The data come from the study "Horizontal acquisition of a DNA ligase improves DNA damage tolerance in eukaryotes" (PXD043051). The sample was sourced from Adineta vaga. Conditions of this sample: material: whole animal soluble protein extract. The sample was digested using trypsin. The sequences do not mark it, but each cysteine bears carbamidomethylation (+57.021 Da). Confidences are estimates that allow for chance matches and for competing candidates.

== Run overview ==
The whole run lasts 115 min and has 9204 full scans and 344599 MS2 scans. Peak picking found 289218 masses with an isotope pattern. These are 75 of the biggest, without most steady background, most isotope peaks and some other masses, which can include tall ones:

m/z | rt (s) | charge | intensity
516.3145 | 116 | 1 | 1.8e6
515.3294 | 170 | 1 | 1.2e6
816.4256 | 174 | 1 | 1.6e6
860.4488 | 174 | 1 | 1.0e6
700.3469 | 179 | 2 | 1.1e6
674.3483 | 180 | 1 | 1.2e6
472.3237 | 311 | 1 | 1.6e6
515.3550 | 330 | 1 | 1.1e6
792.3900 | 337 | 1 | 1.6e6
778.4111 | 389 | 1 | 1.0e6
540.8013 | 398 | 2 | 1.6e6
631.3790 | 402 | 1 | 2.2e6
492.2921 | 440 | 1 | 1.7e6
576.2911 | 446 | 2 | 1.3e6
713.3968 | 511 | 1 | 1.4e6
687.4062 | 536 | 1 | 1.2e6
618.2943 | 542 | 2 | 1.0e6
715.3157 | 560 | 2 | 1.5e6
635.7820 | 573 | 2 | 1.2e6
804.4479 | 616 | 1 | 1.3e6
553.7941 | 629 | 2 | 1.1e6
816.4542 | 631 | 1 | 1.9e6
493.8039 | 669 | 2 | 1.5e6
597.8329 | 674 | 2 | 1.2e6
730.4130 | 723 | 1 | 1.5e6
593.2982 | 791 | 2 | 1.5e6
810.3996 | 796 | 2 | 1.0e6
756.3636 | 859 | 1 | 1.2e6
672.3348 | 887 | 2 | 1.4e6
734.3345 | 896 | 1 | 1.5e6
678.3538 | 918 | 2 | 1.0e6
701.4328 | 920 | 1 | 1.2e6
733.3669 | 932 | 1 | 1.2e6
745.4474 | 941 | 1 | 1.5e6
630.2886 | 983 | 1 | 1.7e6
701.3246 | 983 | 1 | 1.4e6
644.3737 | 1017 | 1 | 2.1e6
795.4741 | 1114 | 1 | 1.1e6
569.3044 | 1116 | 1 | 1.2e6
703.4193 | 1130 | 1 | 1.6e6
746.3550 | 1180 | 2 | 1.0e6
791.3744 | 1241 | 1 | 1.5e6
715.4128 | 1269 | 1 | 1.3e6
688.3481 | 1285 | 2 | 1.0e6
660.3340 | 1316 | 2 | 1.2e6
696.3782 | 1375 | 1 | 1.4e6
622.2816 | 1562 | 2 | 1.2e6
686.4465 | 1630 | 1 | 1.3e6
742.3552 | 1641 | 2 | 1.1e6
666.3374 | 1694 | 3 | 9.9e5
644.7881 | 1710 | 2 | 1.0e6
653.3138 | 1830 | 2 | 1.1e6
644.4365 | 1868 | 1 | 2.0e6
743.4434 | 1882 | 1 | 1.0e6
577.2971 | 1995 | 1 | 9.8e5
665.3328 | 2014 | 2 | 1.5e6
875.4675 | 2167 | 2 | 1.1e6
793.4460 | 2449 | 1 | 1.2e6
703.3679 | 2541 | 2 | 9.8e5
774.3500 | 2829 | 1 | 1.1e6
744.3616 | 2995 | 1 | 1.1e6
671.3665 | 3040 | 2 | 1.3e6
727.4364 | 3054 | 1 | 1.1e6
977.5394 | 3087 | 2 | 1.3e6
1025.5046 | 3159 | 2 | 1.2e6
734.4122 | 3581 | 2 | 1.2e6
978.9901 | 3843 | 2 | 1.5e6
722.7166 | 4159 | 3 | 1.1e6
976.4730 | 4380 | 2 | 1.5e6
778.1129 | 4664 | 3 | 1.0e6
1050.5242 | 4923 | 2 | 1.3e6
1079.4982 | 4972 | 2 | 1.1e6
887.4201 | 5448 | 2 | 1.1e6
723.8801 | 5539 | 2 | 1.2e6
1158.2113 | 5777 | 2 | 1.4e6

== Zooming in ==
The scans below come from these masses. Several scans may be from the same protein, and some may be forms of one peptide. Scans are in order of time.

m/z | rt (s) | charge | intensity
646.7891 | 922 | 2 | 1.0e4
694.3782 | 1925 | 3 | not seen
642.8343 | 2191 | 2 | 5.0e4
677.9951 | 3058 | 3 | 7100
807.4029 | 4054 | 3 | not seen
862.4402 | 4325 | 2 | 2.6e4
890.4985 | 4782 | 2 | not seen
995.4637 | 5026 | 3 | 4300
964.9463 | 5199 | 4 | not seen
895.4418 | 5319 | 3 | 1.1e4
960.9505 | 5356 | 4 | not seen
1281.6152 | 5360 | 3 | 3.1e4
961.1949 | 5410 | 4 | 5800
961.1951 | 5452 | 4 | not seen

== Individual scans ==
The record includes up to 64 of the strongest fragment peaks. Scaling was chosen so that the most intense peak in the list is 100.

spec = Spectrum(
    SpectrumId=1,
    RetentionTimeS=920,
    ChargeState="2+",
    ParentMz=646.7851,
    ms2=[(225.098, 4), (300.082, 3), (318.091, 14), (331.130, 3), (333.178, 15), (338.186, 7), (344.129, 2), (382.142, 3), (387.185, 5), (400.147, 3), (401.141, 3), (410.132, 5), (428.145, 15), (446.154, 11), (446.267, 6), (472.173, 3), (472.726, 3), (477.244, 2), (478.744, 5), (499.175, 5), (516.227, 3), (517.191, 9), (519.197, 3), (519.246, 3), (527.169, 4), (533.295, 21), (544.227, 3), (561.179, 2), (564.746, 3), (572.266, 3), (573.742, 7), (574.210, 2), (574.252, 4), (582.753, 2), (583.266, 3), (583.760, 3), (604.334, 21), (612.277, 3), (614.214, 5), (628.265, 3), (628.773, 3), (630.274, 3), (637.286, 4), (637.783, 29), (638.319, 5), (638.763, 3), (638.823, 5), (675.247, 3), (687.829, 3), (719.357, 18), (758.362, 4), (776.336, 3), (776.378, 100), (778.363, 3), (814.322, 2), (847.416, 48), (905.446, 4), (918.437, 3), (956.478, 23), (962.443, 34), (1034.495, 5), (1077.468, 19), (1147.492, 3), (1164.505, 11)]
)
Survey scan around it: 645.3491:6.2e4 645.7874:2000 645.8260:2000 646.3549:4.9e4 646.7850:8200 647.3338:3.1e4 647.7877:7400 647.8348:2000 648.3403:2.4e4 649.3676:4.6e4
Explained peaks: [(300.082, "internal-SDD-18"), (318.091, "internal-SDD"), (331.130, "b4"), (333.178, "y3"), (428.145, "b5-18"), (446.154, "b5"), (446.267, "y4"), (472.726, "y10-18^2+"), (499.175, "b6-18"), (517.191, "b6"), (533.295, "y5"), (573.742, "y12-18^2+"), (574.210, "b7"), (574.252, "y12-17^2+"), (582.753, "y12^2+"), (604.334, "y6"), (637.783, "precursor-18^2+"), (719.357, "y7"), (758.362, "y8-18"), (776.378, "y8"), (847.416, "y9"), (962.443, "y10"), (1077.468, "y11"), (1147.492, "y12-17"), (1164.505, "y12")]
Proposed sequence: GASDDAGDASLGEK
How sure: secure
Runners-up: nothing close

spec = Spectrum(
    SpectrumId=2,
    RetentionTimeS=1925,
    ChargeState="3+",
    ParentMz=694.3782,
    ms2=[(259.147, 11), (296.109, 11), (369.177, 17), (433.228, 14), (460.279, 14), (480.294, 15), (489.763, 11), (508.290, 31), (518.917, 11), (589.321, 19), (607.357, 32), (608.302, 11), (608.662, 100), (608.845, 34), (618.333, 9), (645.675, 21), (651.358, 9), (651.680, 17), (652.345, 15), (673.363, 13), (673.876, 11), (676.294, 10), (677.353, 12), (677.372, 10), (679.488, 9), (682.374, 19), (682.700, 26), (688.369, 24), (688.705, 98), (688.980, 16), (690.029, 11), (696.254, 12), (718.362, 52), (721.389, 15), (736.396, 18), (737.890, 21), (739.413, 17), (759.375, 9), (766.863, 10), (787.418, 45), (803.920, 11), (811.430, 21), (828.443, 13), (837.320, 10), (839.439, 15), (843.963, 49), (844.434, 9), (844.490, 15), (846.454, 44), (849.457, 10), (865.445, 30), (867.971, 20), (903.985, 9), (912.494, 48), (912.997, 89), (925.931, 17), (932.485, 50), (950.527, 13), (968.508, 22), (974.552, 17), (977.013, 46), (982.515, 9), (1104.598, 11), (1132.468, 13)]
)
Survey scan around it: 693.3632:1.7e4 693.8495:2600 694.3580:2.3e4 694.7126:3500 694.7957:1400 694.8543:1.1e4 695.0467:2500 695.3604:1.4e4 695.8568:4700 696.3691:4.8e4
Explained peaks: [(480.294, "a4"), (508.290, "b4"), (607.357, "b5"), (608.302, "y10-18^2+"), (608.662, "y15^3+"), (618.333, "y5"), (651.680, "y16^3+"), (688.369, "precursor-18^3+"), (688.705, "precursor-17^3+"), (737.890, "y12^2+"), (787.418, "y13^2+"), (843.963, "y14^2+"), (867.971, "b14^2+"), (903.985, "y15-17^2+"), (912.494, "y15^2+"), (912.997, "y15^2+ M+1"), (932.485, "b15^2+"), (968.508, "y16-17^2+"), (977.013, "y16^2+")]
Proposed sequence: KEHIVIQFPEELRN[Deamidated]EAK
How sure: probable
Runners-up: KEHIVIQ[Deamidated]FPEELRNEAK (outside chance)
These differ only in where the modification sits.

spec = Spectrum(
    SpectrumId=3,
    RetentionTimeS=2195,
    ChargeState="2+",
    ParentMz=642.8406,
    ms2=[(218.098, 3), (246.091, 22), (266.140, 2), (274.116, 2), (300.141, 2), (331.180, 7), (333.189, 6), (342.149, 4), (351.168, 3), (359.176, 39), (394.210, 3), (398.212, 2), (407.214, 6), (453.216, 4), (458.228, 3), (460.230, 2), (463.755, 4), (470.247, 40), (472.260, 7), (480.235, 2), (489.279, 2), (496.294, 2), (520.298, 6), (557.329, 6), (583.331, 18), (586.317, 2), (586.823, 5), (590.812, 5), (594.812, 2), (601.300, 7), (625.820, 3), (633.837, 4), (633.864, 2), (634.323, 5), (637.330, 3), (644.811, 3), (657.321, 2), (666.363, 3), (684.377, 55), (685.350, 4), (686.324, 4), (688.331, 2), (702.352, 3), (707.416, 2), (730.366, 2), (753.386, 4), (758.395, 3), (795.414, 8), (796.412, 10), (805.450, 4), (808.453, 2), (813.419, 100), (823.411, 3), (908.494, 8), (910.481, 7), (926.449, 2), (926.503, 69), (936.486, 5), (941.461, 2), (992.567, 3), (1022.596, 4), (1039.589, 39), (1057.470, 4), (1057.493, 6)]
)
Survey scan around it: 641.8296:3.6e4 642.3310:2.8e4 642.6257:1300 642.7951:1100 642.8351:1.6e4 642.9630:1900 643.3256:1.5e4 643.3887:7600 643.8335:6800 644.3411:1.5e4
Explained peaks: [(218.098, "a2"), (246.091, "b2"), (331.180, "a3"), (333.189, "y3"), (342.149, "b3-17"), (359.176, "b3"), (398.212, "y7-18^2+"), (407.214, "y7^2+"), (453.216, "y4-17"), (463.755, "y8^2+"), (470.247, "y4"), (472.260, "b4"), (520.298, "y9^2+"), (583.331, "y5"), (601.300, "b5"), (633.837, "precursor-18^2+"), (634.323, "precursor-17^2+"), (666.363, "y6-18"), (684.377, "y6"), (702.352, "b6"), (795.414, "y7-18"), (813.419, "y7"), (908.494, "y8-18"), (926.503, "y8"), (1039.589, "y9")]
Proposed sequence: NMLIETLHTGR
How sure: secure
Runners-up: nothing close

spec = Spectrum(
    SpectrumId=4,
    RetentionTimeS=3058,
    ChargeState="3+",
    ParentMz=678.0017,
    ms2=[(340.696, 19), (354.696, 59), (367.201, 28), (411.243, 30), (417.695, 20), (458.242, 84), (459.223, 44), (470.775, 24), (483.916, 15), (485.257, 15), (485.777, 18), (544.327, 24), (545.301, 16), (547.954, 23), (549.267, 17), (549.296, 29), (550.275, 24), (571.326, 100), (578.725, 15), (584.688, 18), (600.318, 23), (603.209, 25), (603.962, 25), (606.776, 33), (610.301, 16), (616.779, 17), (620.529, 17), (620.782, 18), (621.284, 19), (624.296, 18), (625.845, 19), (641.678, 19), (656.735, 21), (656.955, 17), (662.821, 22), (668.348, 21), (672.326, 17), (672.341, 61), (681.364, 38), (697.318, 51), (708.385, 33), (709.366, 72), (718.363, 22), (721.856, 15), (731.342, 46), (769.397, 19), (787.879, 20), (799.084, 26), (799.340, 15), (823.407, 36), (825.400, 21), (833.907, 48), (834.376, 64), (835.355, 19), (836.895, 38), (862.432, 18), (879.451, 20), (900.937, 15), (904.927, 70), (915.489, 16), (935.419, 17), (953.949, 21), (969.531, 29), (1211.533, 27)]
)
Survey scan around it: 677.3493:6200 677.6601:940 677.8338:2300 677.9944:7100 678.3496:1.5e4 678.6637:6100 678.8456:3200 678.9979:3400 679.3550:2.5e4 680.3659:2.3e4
Explained peaks: none made
Proposed sequence: none found

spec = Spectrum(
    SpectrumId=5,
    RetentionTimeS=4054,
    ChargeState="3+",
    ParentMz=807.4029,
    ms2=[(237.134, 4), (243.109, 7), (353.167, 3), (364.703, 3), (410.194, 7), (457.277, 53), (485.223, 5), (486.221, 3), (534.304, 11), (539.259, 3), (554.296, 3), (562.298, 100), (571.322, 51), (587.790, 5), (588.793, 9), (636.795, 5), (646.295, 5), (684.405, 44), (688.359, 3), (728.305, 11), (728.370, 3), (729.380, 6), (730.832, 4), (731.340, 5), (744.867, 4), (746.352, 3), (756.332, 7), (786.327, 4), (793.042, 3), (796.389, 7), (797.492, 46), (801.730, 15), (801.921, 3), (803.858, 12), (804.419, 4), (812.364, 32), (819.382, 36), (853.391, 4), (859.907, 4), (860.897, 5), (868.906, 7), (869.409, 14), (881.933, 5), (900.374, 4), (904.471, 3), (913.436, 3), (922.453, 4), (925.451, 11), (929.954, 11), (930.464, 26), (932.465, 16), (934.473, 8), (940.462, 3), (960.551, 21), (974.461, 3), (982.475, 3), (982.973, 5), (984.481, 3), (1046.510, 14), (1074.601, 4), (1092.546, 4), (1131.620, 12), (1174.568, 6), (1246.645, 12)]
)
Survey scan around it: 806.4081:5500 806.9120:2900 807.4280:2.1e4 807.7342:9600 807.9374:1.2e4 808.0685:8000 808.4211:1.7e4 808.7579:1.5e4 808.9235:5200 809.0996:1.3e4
Explained peaks: [(457.277, "b5"), (539.259, "y4-17"), (554.296, "b6-17"), (571.322, "b6"), (684.405, "b7"), (744.867, "b15^2+"), (801.730, "precursor-17^3+"), (859.907, "b17-18^2+"), (868.906, "b17^2+"), (869.409, "b17^2+ M+1"), (925.451, "y16^2+"), (932.465, "y7"), (1046.510, "y18^2+")]
Proposed sequence: ISAGKNIGPAQFGSCM[Oxidation]TKFAYR
How sure: favoured
Runners-up: nothing close

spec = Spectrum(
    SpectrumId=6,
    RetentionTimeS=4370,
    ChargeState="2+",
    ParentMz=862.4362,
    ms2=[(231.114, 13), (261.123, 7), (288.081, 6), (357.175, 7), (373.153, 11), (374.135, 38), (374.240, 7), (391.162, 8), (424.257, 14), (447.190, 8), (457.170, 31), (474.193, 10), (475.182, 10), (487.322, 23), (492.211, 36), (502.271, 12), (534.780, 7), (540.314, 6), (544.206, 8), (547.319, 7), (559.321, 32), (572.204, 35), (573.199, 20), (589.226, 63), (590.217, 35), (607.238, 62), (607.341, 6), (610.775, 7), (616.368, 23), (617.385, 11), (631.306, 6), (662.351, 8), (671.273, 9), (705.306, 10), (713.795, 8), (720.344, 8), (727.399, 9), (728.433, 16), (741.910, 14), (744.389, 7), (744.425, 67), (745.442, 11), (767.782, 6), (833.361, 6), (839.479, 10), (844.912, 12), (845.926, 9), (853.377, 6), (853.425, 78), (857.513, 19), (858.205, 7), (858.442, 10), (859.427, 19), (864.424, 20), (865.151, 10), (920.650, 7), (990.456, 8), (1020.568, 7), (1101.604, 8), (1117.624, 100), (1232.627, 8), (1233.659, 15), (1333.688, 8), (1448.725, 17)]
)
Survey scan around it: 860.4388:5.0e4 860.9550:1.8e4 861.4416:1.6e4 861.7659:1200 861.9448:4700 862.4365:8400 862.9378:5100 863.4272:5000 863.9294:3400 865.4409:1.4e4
Explained peaks: [(357.175, "internal-ELN"), (373.153, "b3-18"), (374.135, "b3-17"), (374.240, "y3"), (391.162, "b3"), (475.182, "b4-17"), (487.322, "y4"), (492.211, "b4"), (589.226, "b5-18"), (590.217, "b5-17"), (607.238, "b5"), (610.775, "b10-17^2+"), (616.368, "y5")]
Proposed sequence: QFDTDPYLKELNIK
How sure: favoured
Runners-up: nothing close

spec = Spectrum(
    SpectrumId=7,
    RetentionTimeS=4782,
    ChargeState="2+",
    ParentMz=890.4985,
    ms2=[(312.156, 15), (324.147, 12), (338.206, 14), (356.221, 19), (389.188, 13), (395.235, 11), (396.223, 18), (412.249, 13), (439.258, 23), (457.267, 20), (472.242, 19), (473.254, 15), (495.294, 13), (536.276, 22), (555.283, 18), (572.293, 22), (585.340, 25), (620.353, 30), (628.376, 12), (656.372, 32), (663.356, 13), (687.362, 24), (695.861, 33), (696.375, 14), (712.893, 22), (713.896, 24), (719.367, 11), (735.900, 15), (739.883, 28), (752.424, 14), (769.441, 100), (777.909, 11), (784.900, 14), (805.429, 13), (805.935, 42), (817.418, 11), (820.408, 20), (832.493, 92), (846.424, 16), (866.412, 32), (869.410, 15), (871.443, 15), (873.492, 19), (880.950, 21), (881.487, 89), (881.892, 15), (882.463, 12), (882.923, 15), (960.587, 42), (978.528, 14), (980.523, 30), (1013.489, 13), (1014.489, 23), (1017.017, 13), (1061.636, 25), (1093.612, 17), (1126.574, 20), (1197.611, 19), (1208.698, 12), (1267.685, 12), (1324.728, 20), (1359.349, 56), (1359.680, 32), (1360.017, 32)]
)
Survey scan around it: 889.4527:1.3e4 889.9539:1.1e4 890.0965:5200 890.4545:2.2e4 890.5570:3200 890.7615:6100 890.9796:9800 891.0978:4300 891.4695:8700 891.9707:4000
Explained peaks: [(338.206, "b3-18"), (356.221, "b3"), (439.258, "b4-18"), (457.267, "b4"), (572.293, "b5"), (712.893, "y12^2+"), (719.367, "b6"), (769.441, "y13^2+"), (820.408, "b7"), (832.493, "y7"), (881.487, "precursor-18^2+"), (960.587, "y8"), (1061.636, "y9"), (1208.698, "y10")]
Proposed sequence: ELLTDFTKPLQIKFS
How sure: secure
Runners-up: nothing close

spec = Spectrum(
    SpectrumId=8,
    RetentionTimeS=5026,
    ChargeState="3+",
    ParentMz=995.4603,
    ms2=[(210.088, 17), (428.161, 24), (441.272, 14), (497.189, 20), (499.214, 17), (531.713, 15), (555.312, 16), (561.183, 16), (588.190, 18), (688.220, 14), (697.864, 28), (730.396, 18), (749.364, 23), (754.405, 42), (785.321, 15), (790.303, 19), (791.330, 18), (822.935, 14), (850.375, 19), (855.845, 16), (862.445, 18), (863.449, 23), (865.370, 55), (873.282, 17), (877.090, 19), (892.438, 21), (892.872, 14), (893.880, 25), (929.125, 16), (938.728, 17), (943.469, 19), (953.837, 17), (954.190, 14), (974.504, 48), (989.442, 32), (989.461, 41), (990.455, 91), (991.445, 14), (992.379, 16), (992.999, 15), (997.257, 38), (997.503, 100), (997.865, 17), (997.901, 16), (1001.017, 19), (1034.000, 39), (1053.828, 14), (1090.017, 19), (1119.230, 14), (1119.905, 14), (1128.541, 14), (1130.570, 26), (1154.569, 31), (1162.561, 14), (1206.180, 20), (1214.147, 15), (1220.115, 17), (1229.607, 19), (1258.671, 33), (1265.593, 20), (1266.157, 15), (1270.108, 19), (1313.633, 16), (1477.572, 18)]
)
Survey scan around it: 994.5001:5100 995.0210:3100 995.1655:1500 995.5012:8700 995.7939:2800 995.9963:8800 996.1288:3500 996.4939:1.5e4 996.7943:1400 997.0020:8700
Explained peaks: [(428.161, "b4-18"), (588.190, "b5-18"), (697.864, "y12^2+"), (749.364, "y6"), (754.405, "y13^2+"), (855.845, "b14-17^2+"), (862.445, "y7"), (892.872, "b15^2+"), (989.461, "precursor-18^3+"), (1034.000, "y17^2+"), (1154.569, "y19^2+"), (1270.108, "y21^2+"), (1313.633, "y22^2+"), (1477.572, "b12")]
Proposed sequence: [Acetyl]-MNASCALQHFCDLHGPQILLCTEAR
How sure: probable
Runners-up: nothing close

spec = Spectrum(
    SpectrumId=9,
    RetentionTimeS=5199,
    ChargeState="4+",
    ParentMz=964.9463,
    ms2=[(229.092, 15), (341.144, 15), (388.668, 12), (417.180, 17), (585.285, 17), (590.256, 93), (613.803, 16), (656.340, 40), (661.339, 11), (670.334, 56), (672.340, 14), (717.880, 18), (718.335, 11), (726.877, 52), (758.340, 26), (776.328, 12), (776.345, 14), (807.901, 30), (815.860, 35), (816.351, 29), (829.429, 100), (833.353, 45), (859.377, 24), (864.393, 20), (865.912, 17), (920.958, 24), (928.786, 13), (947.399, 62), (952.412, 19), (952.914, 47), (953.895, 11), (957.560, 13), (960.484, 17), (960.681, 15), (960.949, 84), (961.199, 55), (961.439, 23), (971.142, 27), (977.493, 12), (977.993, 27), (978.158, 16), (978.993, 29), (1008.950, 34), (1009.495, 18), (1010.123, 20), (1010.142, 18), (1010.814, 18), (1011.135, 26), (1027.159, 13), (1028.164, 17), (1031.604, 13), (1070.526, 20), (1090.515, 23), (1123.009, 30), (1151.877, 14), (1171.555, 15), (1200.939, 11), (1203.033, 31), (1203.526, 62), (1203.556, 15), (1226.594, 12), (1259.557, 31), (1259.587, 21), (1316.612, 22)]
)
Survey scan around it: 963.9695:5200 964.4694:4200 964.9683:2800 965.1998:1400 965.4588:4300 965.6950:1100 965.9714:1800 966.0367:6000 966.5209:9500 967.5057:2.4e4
Explained peaks: [(341.144, "internal-PDQ"), (388.668, "y6^2+"), (417.180, "y7^2+"), (585.285, "b10^2+"), (590.256, "y5"), (613.803, "b11^2+"), (661.339, "b12-18^2+"), (670.334, "b12^2+"), (717.880, "b13-18^2+"), (726.877, "b13^2+"), (758.340, "y13^2+"), (776.328, "y6"), (815.860, "y14^2+"), (829.429, "b7"), (833.353, "y7"), (859.377, "y15^2+"), (864.393, "b15^2+"), (920.958, "b16^2+"), (947.399, "y8"), (952.412, "y16^2+"), (960.681, "precursor-17^4+"), (977.493, "b17^2+"), (977.993, "b17^2+ M+1"), (1008.950, "y17^2+"), (1010.123, "y26^3+"), (1070.526, "b18^2+"), (1123.009, "y19^2+"), (1151.877, "b30^3+"), (1171.555, "b20^2+"), (1203.033, "y20^2+"), (1203.526, "y20^2+ M+1"), (1226.594, "b11"), (1259.557, "y21^2+")]
Proposed sequence: IM[Oxidation]RPTDVPDQGLLCDLLWSDPDKEVNGWGENDR
How sure: probable
Runners-up: nothing close

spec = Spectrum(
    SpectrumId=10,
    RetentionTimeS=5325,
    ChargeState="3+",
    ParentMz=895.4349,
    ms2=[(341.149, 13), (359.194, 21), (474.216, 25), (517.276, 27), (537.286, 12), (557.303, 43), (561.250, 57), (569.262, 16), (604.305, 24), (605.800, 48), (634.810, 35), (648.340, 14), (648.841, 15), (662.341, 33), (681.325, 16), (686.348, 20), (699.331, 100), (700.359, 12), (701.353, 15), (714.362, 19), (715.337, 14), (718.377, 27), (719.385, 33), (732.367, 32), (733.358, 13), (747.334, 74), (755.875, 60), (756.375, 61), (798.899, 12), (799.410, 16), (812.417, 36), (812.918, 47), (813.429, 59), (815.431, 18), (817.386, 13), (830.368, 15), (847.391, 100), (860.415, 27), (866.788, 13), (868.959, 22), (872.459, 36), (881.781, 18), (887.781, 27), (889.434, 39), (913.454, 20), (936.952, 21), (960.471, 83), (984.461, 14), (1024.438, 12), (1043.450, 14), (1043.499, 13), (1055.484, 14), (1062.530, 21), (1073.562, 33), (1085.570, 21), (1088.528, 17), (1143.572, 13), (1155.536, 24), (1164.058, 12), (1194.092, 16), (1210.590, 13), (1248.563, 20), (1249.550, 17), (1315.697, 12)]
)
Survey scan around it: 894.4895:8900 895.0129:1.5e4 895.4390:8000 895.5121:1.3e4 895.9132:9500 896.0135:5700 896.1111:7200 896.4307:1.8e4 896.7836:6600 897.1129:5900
Explained peaks: [(341.149, "internal-PDQ"), (359.194, "y3"), (474.216, "y4"), (561.250, "y5"), (605.800, "b11^2+"), (662.341, "b12^2+"), (681.325, "y11^2+"), (714.362, "b6"), (747.334, "y6"), (798.899, "b14^2+"), (813.429, "b7"), (860.415, "y7"), (889.434, "precursor-18^3+"), (1043.499, "y18^2+"), (1062.530, "b18^2+"), (1088.528, "y9"), (1210.590, "b11"), (1248.563, "y10")]
Proposed sequence: IMRPTDVPDQGLLCDLLWSDPDK
How sure: secure
Runners-up: nothing close

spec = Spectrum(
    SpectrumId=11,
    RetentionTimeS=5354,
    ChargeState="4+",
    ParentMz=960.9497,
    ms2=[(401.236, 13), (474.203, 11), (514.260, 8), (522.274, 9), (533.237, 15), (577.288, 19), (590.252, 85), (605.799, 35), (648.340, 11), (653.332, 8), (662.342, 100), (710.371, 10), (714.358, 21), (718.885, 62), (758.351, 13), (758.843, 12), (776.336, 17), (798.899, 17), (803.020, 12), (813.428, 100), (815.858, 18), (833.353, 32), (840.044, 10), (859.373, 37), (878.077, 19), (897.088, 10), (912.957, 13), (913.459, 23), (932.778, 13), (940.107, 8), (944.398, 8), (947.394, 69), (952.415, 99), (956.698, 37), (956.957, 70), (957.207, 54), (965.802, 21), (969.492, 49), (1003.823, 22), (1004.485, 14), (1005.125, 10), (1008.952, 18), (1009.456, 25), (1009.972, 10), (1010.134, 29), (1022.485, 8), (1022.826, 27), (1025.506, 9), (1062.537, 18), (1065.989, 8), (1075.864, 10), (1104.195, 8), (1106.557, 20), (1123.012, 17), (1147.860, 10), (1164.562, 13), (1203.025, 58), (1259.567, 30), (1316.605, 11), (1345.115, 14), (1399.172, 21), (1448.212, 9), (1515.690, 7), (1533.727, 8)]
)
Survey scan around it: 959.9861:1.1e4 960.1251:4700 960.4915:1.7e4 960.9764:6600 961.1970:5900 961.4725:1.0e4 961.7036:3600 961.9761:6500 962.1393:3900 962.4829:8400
Relative to scan 9, this peptide measures about 15.99 Da lighter. Recurring here: scan 9's y14^2+, y15^2+, y16^2+, y17^2+, y19^2+, y20^2+, y21^2+ and y26^3+. Moved by the same mass, divided by the ion's charge: scan 9's b7 to 813.428, b10^2+ to 577.288, b11^2+ to 605.799, b12^2+ to 662.342, b13^2+ to 718.885.
Explained peaks: [(401.236, "b3"), (474.203, "y8^2+"), (533.237, "y4"), (577.288, "b10^2+"), (590.252, "y5"), (605.799, "b11^2+"), (653.332, "b12-18^2+"), (662.342, "b12^2+"), (710.371, "b13-17^2+"), (714.358, "b6"), (718.885, "b13^2+"), (758.351, "y13^2+"), (776.336, "y6"), (798.899, "b14^2+"), (813.428, "b7"), (815.858, "y14^2+"), (833.353, "y7"), (840.044, "y21^3+"), (859.373, "y15^2+"), (912.957, "b16^2+"), (913.459, "b16^2+ M+1"), (947.394, "y8"), (952.415, "y16^2+"), (956.698, "precursor-17^4+"), (956.957, "precursor-17^4+ M+1"), (957.207, "precursor-17^4+ M+2"), (969.492, "b17^2+"), (1008.952, "y17^2+"), (1009.456, "y17^2+ M+1"), (1010.134, "y26^3+"), (1022.485, "b27^3+"), (1022.826, "b27^3+ M+1"), (1025.506, "b9"), (1062.537, "b18^2+"), (1123.012, "y19^2+"), (1203.025, "y20^2+"), (1259.567, "y21^2+"), (1515.690, "y13")]
Proposed sequence: IMRPTDVPDQGLLCDLLWSDPDKEVNGWGENDR
How sure: secure
Runners-up: nothing close

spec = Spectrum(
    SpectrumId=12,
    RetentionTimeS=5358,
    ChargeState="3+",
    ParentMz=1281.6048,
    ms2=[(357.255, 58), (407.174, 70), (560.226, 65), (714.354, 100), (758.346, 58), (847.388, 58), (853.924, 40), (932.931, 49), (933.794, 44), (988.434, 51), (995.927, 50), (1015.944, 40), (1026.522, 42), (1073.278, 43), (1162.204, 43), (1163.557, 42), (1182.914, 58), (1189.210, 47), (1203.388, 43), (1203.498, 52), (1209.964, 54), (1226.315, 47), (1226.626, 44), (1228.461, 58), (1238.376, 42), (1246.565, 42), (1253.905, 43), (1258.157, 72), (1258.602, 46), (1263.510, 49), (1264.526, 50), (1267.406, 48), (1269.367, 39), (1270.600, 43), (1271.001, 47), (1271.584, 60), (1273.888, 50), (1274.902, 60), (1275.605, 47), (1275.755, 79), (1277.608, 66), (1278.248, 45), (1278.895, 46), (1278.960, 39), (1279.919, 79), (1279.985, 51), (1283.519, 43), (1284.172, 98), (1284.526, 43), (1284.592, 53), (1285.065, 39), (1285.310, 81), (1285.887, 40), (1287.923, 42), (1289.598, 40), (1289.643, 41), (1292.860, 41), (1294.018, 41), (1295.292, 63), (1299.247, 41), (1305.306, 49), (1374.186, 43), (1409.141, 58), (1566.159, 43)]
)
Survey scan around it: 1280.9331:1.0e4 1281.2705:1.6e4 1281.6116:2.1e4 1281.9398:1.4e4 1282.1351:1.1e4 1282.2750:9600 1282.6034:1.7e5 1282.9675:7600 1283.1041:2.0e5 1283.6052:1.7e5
Explained peaks: [(714.354, "b6"), (758.346, "y13^2+"), (1163.557, "b20^2+")]
Proposed sequence: IMRPTDVPDQGLLCDLLWSDPDKEVNGWGENDR as its M+2 isotope
How sure: outside chance
Runners-up: IMRPTDVPDQGLLCDLLWSDPDKEVN[Deamidated]GWGENDR as its M+1 isotope (outside chance); IMRPTDVPDQ[Deamidated]GLLCDLLWSDPDKEVNGWGENDR as its M+1 isotope (outside chance)
A deamidated peptide is hard to tell from a heavier isotope of the unmodified one.

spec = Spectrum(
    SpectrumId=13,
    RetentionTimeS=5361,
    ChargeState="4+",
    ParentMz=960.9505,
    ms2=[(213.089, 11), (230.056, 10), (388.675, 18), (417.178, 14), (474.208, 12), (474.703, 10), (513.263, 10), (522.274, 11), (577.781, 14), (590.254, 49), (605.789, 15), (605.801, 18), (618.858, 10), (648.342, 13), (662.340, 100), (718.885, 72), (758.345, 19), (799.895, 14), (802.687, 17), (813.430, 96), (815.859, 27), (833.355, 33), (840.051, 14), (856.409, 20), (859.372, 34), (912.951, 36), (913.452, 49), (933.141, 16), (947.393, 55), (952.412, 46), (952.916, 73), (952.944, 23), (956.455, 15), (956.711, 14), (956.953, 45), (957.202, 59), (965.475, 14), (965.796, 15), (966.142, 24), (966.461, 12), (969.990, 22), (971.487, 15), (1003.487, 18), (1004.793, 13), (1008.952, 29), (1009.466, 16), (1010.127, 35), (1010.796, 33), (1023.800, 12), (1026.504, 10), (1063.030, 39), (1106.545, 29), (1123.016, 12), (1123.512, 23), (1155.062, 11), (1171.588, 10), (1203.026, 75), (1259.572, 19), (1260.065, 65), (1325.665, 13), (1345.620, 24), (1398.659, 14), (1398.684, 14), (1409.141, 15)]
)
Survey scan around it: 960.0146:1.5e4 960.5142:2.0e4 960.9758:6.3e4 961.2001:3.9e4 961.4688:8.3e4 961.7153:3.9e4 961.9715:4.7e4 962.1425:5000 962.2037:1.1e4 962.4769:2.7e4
Same precursor as scan 11 and at about the same time. Shared peaks include that scan's y15^2+, y16^2+, y17^2+, y19^2+, y20^2+, y21^2+, y21^3+ and y26^3+.
Explained peaks: [(213.089, "internal-PD"), (388.675, "y6^2+"), (417.178, "y7^2+"), (474.208, "y8^2+"), (513.263, "b9^2+"), (590.254, "y5"), (605.801, "b11^2+"), (662.340, "b12^2+"), (718.885, "b13^2+"), (758.345, "y13^2+"), (813.430, "b7"), (815.859, "y14^2+"), (833.355, "y7"), (840.051, "y21^3+"), (856.409, "b15^2+"), (859.372, "y15^2+"), (912.951, "b16^2+"), (913.452, "b16^2+ M+1"), (947.393, "y8"), (952.412, "y16^2+"), (952.916, "y16^2+ M+1"), (956.455, "precursor-18^4+"), (956.711, "precursor-17^4+"), (956.953, "precursor-17^4+ M+1"), (957.202, "precursor-17^4+ M+2"), (965.475, "b25^3+"), (1003.487, "b26^3+"), (1008.952, "y17^2+"), (1010.127, "y26^3+"), (1123.016, "y19^2+"), (1123.512, "y19^2+ M+1"), (1155.062, "b20-17^2+"), (1203.026, "y20^2+"), (1259.572, "y21^2+")]
Proposed sequence: IMRPTDVPDQGLLCDLLWSDPDKEVNGWGENDR
How sure: secure
Runners-up: nothing close

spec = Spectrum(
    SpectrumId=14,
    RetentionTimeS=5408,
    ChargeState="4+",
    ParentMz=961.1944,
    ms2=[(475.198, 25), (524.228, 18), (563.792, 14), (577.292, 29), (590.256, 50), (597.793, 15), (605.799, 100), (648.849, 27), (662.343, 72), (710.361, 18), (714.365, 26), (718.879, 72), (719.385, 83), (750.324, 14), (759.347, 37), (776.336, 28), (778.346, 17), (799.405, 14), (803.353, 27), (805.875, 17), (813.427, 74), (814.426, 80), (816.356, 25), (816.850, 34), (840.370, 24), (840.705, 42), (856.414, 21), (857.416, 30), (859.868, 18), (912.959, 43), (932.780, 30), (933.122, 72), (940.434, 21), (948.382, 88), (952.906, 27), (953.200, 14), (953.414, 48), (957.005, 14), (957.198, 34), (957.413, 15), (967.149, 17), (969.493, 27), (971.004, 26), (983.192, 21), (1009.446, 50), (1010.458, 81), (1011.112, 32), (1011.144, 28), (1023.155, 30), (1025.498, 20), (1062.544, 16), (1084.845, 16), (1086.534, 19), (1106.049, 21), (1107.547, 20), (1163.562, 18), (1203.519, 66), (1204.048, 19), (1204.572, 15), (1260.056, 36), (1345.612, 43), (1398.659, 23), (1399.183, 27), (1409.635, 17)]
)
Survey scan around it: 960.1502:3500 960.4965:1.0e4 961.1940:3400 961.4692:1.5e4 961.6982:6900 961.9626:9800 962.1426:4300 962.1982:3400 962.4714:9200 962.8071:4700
Compared with scan 13, the neutral mass is about 0.98 Da heavier. Shared peaks include that scan's b7, b11^2+, b12^2+, b13^2+, b15^2+, b16^2+ and y5. Moved by the same mass, divided by the ion's charge: that scan's y8 to 948.382, y14^2+ to 816.356, y15^2+ to 859.868, y16^2+ to 952.906, y17^2+ to 1009.446.
Explained peaks: [(524.228, "y9^2+"), (577.292, "b10^2+"), (590.256, "y5"), (605.799, "b11^2+"), (662.343, "b12^2+"), (710.361, "b13-17^2+"), (714.365, "b6"), (718.879, "b13^2+"), (719.385, "b13^2+ M+1"), (750.324, "y13-17^2+"), (776.336, "y6"), (813.427, "b7"), (816.356, "y14^2+"), (816.850, "y14^2+ M+1"), (840.370, "y21^3+"), (840.705, "y21^3+ M+1"), (856.414, "b15^2+"), (859.868, "y15^2+"), (912.959, "b16^2+"), (948.382, "y8"), (952.906, "y16^2+"), (953.414, "y16^2+ M+1"), (969.493, "b17^2+"), (1009.446, "y17^2+"), (1010.458, "y26^3+"), (1025.498, "b9"), (1062.544, "b18^2+"), (1084.845, "b28^3+"), (1106.049, "b19^2+"), (1163.562, "b20^2+"), (1203.519, "y20^2+"), (1260.056, "y21^2+")]
Proposed sequence: IMRPTDVPDQGLLCDLLWSDPDKEVN[Deamidated]GWGENDR
How sure: probable
Runners-up: nothing close

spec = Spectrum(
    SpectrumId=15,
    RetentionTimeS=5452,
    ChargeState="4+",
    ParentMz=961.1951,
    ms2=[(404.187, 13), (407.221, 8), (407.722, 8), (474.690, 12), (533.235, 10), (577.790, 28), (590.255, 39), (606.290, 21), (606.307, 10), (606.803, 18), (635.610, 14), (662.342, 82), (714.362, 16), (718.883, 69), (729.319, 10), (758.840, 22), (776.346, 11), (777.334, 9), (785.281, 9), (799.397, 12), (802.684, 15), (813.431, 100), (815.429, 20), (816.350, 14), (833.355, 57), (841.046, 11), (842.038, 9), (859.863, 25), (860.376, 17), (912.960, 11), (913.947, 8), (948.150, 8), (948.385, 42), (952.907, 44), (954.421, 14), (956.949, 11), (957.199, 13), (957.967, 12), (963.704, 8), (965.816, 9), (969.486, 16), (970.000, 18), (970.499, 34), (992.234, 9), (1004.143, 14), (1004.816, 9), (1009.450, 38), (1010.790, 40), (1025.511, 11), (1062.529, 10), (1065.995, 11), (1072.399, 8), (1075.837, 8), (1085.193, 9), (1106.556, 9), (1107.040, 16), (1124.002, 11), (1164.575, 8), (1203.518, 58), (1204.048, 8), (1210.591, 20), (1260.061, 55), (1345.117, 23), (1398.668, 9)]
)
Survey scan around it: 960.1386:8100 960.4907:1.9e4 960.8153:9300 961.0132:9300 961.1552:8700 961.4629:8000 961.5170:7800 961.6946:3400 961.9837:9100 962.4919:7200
The same precursor as scan 14. Recurring here: that scan's y5, y8, y14^2+, y15^2+, y16^2+, y17^2+, y20^2+ and y21^2+.
Explained peaks: [(404.187, "y3"), (407.221, "b7^2+"), (407.722, "b7^2+ M+1"), (474.690, "y8^2+"), (533.235, "y4"), (590.255, "y5"), (635.610, "y16^3+"), (662.342, "b12^2+"), (714.362, "b6"), (718.883, "b13^2+"), (758.840, "y13^2+"), (802.684, "y20^3+"), (813.431, "b7"), (816.350, "y14^2+"), (833.355, "y7"), (859.863, "y15^2+"), (912.960, "b16^2+"), (948.385, "y8"), (952.907, "y16^2+"), (956.949, "precursor-17^4+"), (957.199, "precursor-17^4+ M+1"), (969.486, "b17^2+"), (1009.450, "y17^2+"), (1025.511, "b9"), (1062.529, "b18^2+"), (1065.995, "y18^2+"), (1203.518, "y20^2+"), (1210.591, "b11"), (1260.061, "y21^2+"), (1345.117, "y23^2+")]
Proposed sequence: IMRPTDVPDQGLLCDLLWSDPDKEVN[Deamidated]GWGENDR
How sure: secure
Runners-up: nothing close

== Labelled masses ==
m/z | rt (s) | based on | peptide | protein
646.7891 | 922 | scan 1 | GASDDAGDASLGEK | a variant or close relative of Uncharacterized protein (A0A813WUL3)
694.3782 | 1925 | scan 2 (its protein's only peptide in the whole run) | KEHIVIQFPEELRN[Deamidated]EAK (site uncertain) | MYND-type domain-containing protein (A0A814XY80) (rests on one peptide)
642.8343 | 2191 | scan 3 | NMLIETLHTGR | a variant or close relative of Uncharacterized protein (A0A813WUL3)
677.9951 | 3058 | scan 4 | unknown | -
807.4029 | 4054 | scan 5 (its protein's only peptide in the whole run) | ISAGKNIGPAQFGSCM[Oxidation]TKFAYR (uncertain) | PHD-type domain-containing protein (A0A813TRT0), if the peptide is right (rests on one peptide)
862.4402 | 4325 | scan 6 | QFDTDPYLKELNIK (uncertain) | Uncharacterized protein (A0A813WUL3), if the peptide is right
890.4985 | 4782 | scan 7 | ELLTDFTKPLQIKFS | Uncharacterized protein (A0A813WUL3)
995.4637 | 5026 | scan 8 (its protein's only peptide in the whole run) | [Acetyl]-MNASCALQHFCDLHGPQILLCTEAR | Folliculin (A0A815LIG6) (rests on one peptide)
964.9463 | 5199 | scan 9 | IM[Oxidation]RPTDVPDQGLLCDLLWSDPDKEVNGWGENDR | Serine/threonine-protein phosphatase (A0A813X2S4)
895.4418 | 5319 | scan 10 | IMRPTDVPDQGLLCDLLWSDPDK | Serine/threonine-protein phosphatase (A0A813X2S4)
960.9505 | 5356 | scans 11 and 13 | IMRPTDVPDQGLLCDLLWSDPDKEVNGWGENDR | Serine/threonine-protein phosphatase (A0A813X2S4)
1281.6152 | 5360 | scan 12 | IMRPTDVPDQGLLCDLLWSDPDKEVNGWGENDR as its M+2 isotope (only a guess) | Serine/threonine-protein phosphatase (A0A813X2S4), if the peptide is right
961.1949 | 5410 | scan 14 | IMRPTDVPDQGLLCDLLWSDPDKEVN[Deamidated]GWGENDR | Serine/threonine-protein phosphatase (A0A813X2S4)
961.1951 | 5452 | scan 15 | IMRPTDVPDQGLLCDLLWSDPDKEVN[Deamidated]GWGENDR | Serine/threonine-protein phosphatase (A0A813X2S4)

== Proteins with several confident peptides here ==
- Scans 1, 3 and 7: 3 peptides of Uncharacterized protein (EDS130_LOCUS7545, A0A813WUL3, Adineta ricciae) or of its close relatives. Scan 6 may belong here too.
- Scans 9, 10, 11, 13, 14 and 15: 2 peptides of Serine/threonine-protein phosphatase (EDS130_LOCUS10575, A0A813X2S4, Adineta ricciae). These scans cover residues 190-222 of its 339 residues. Scan 12 may belong here too.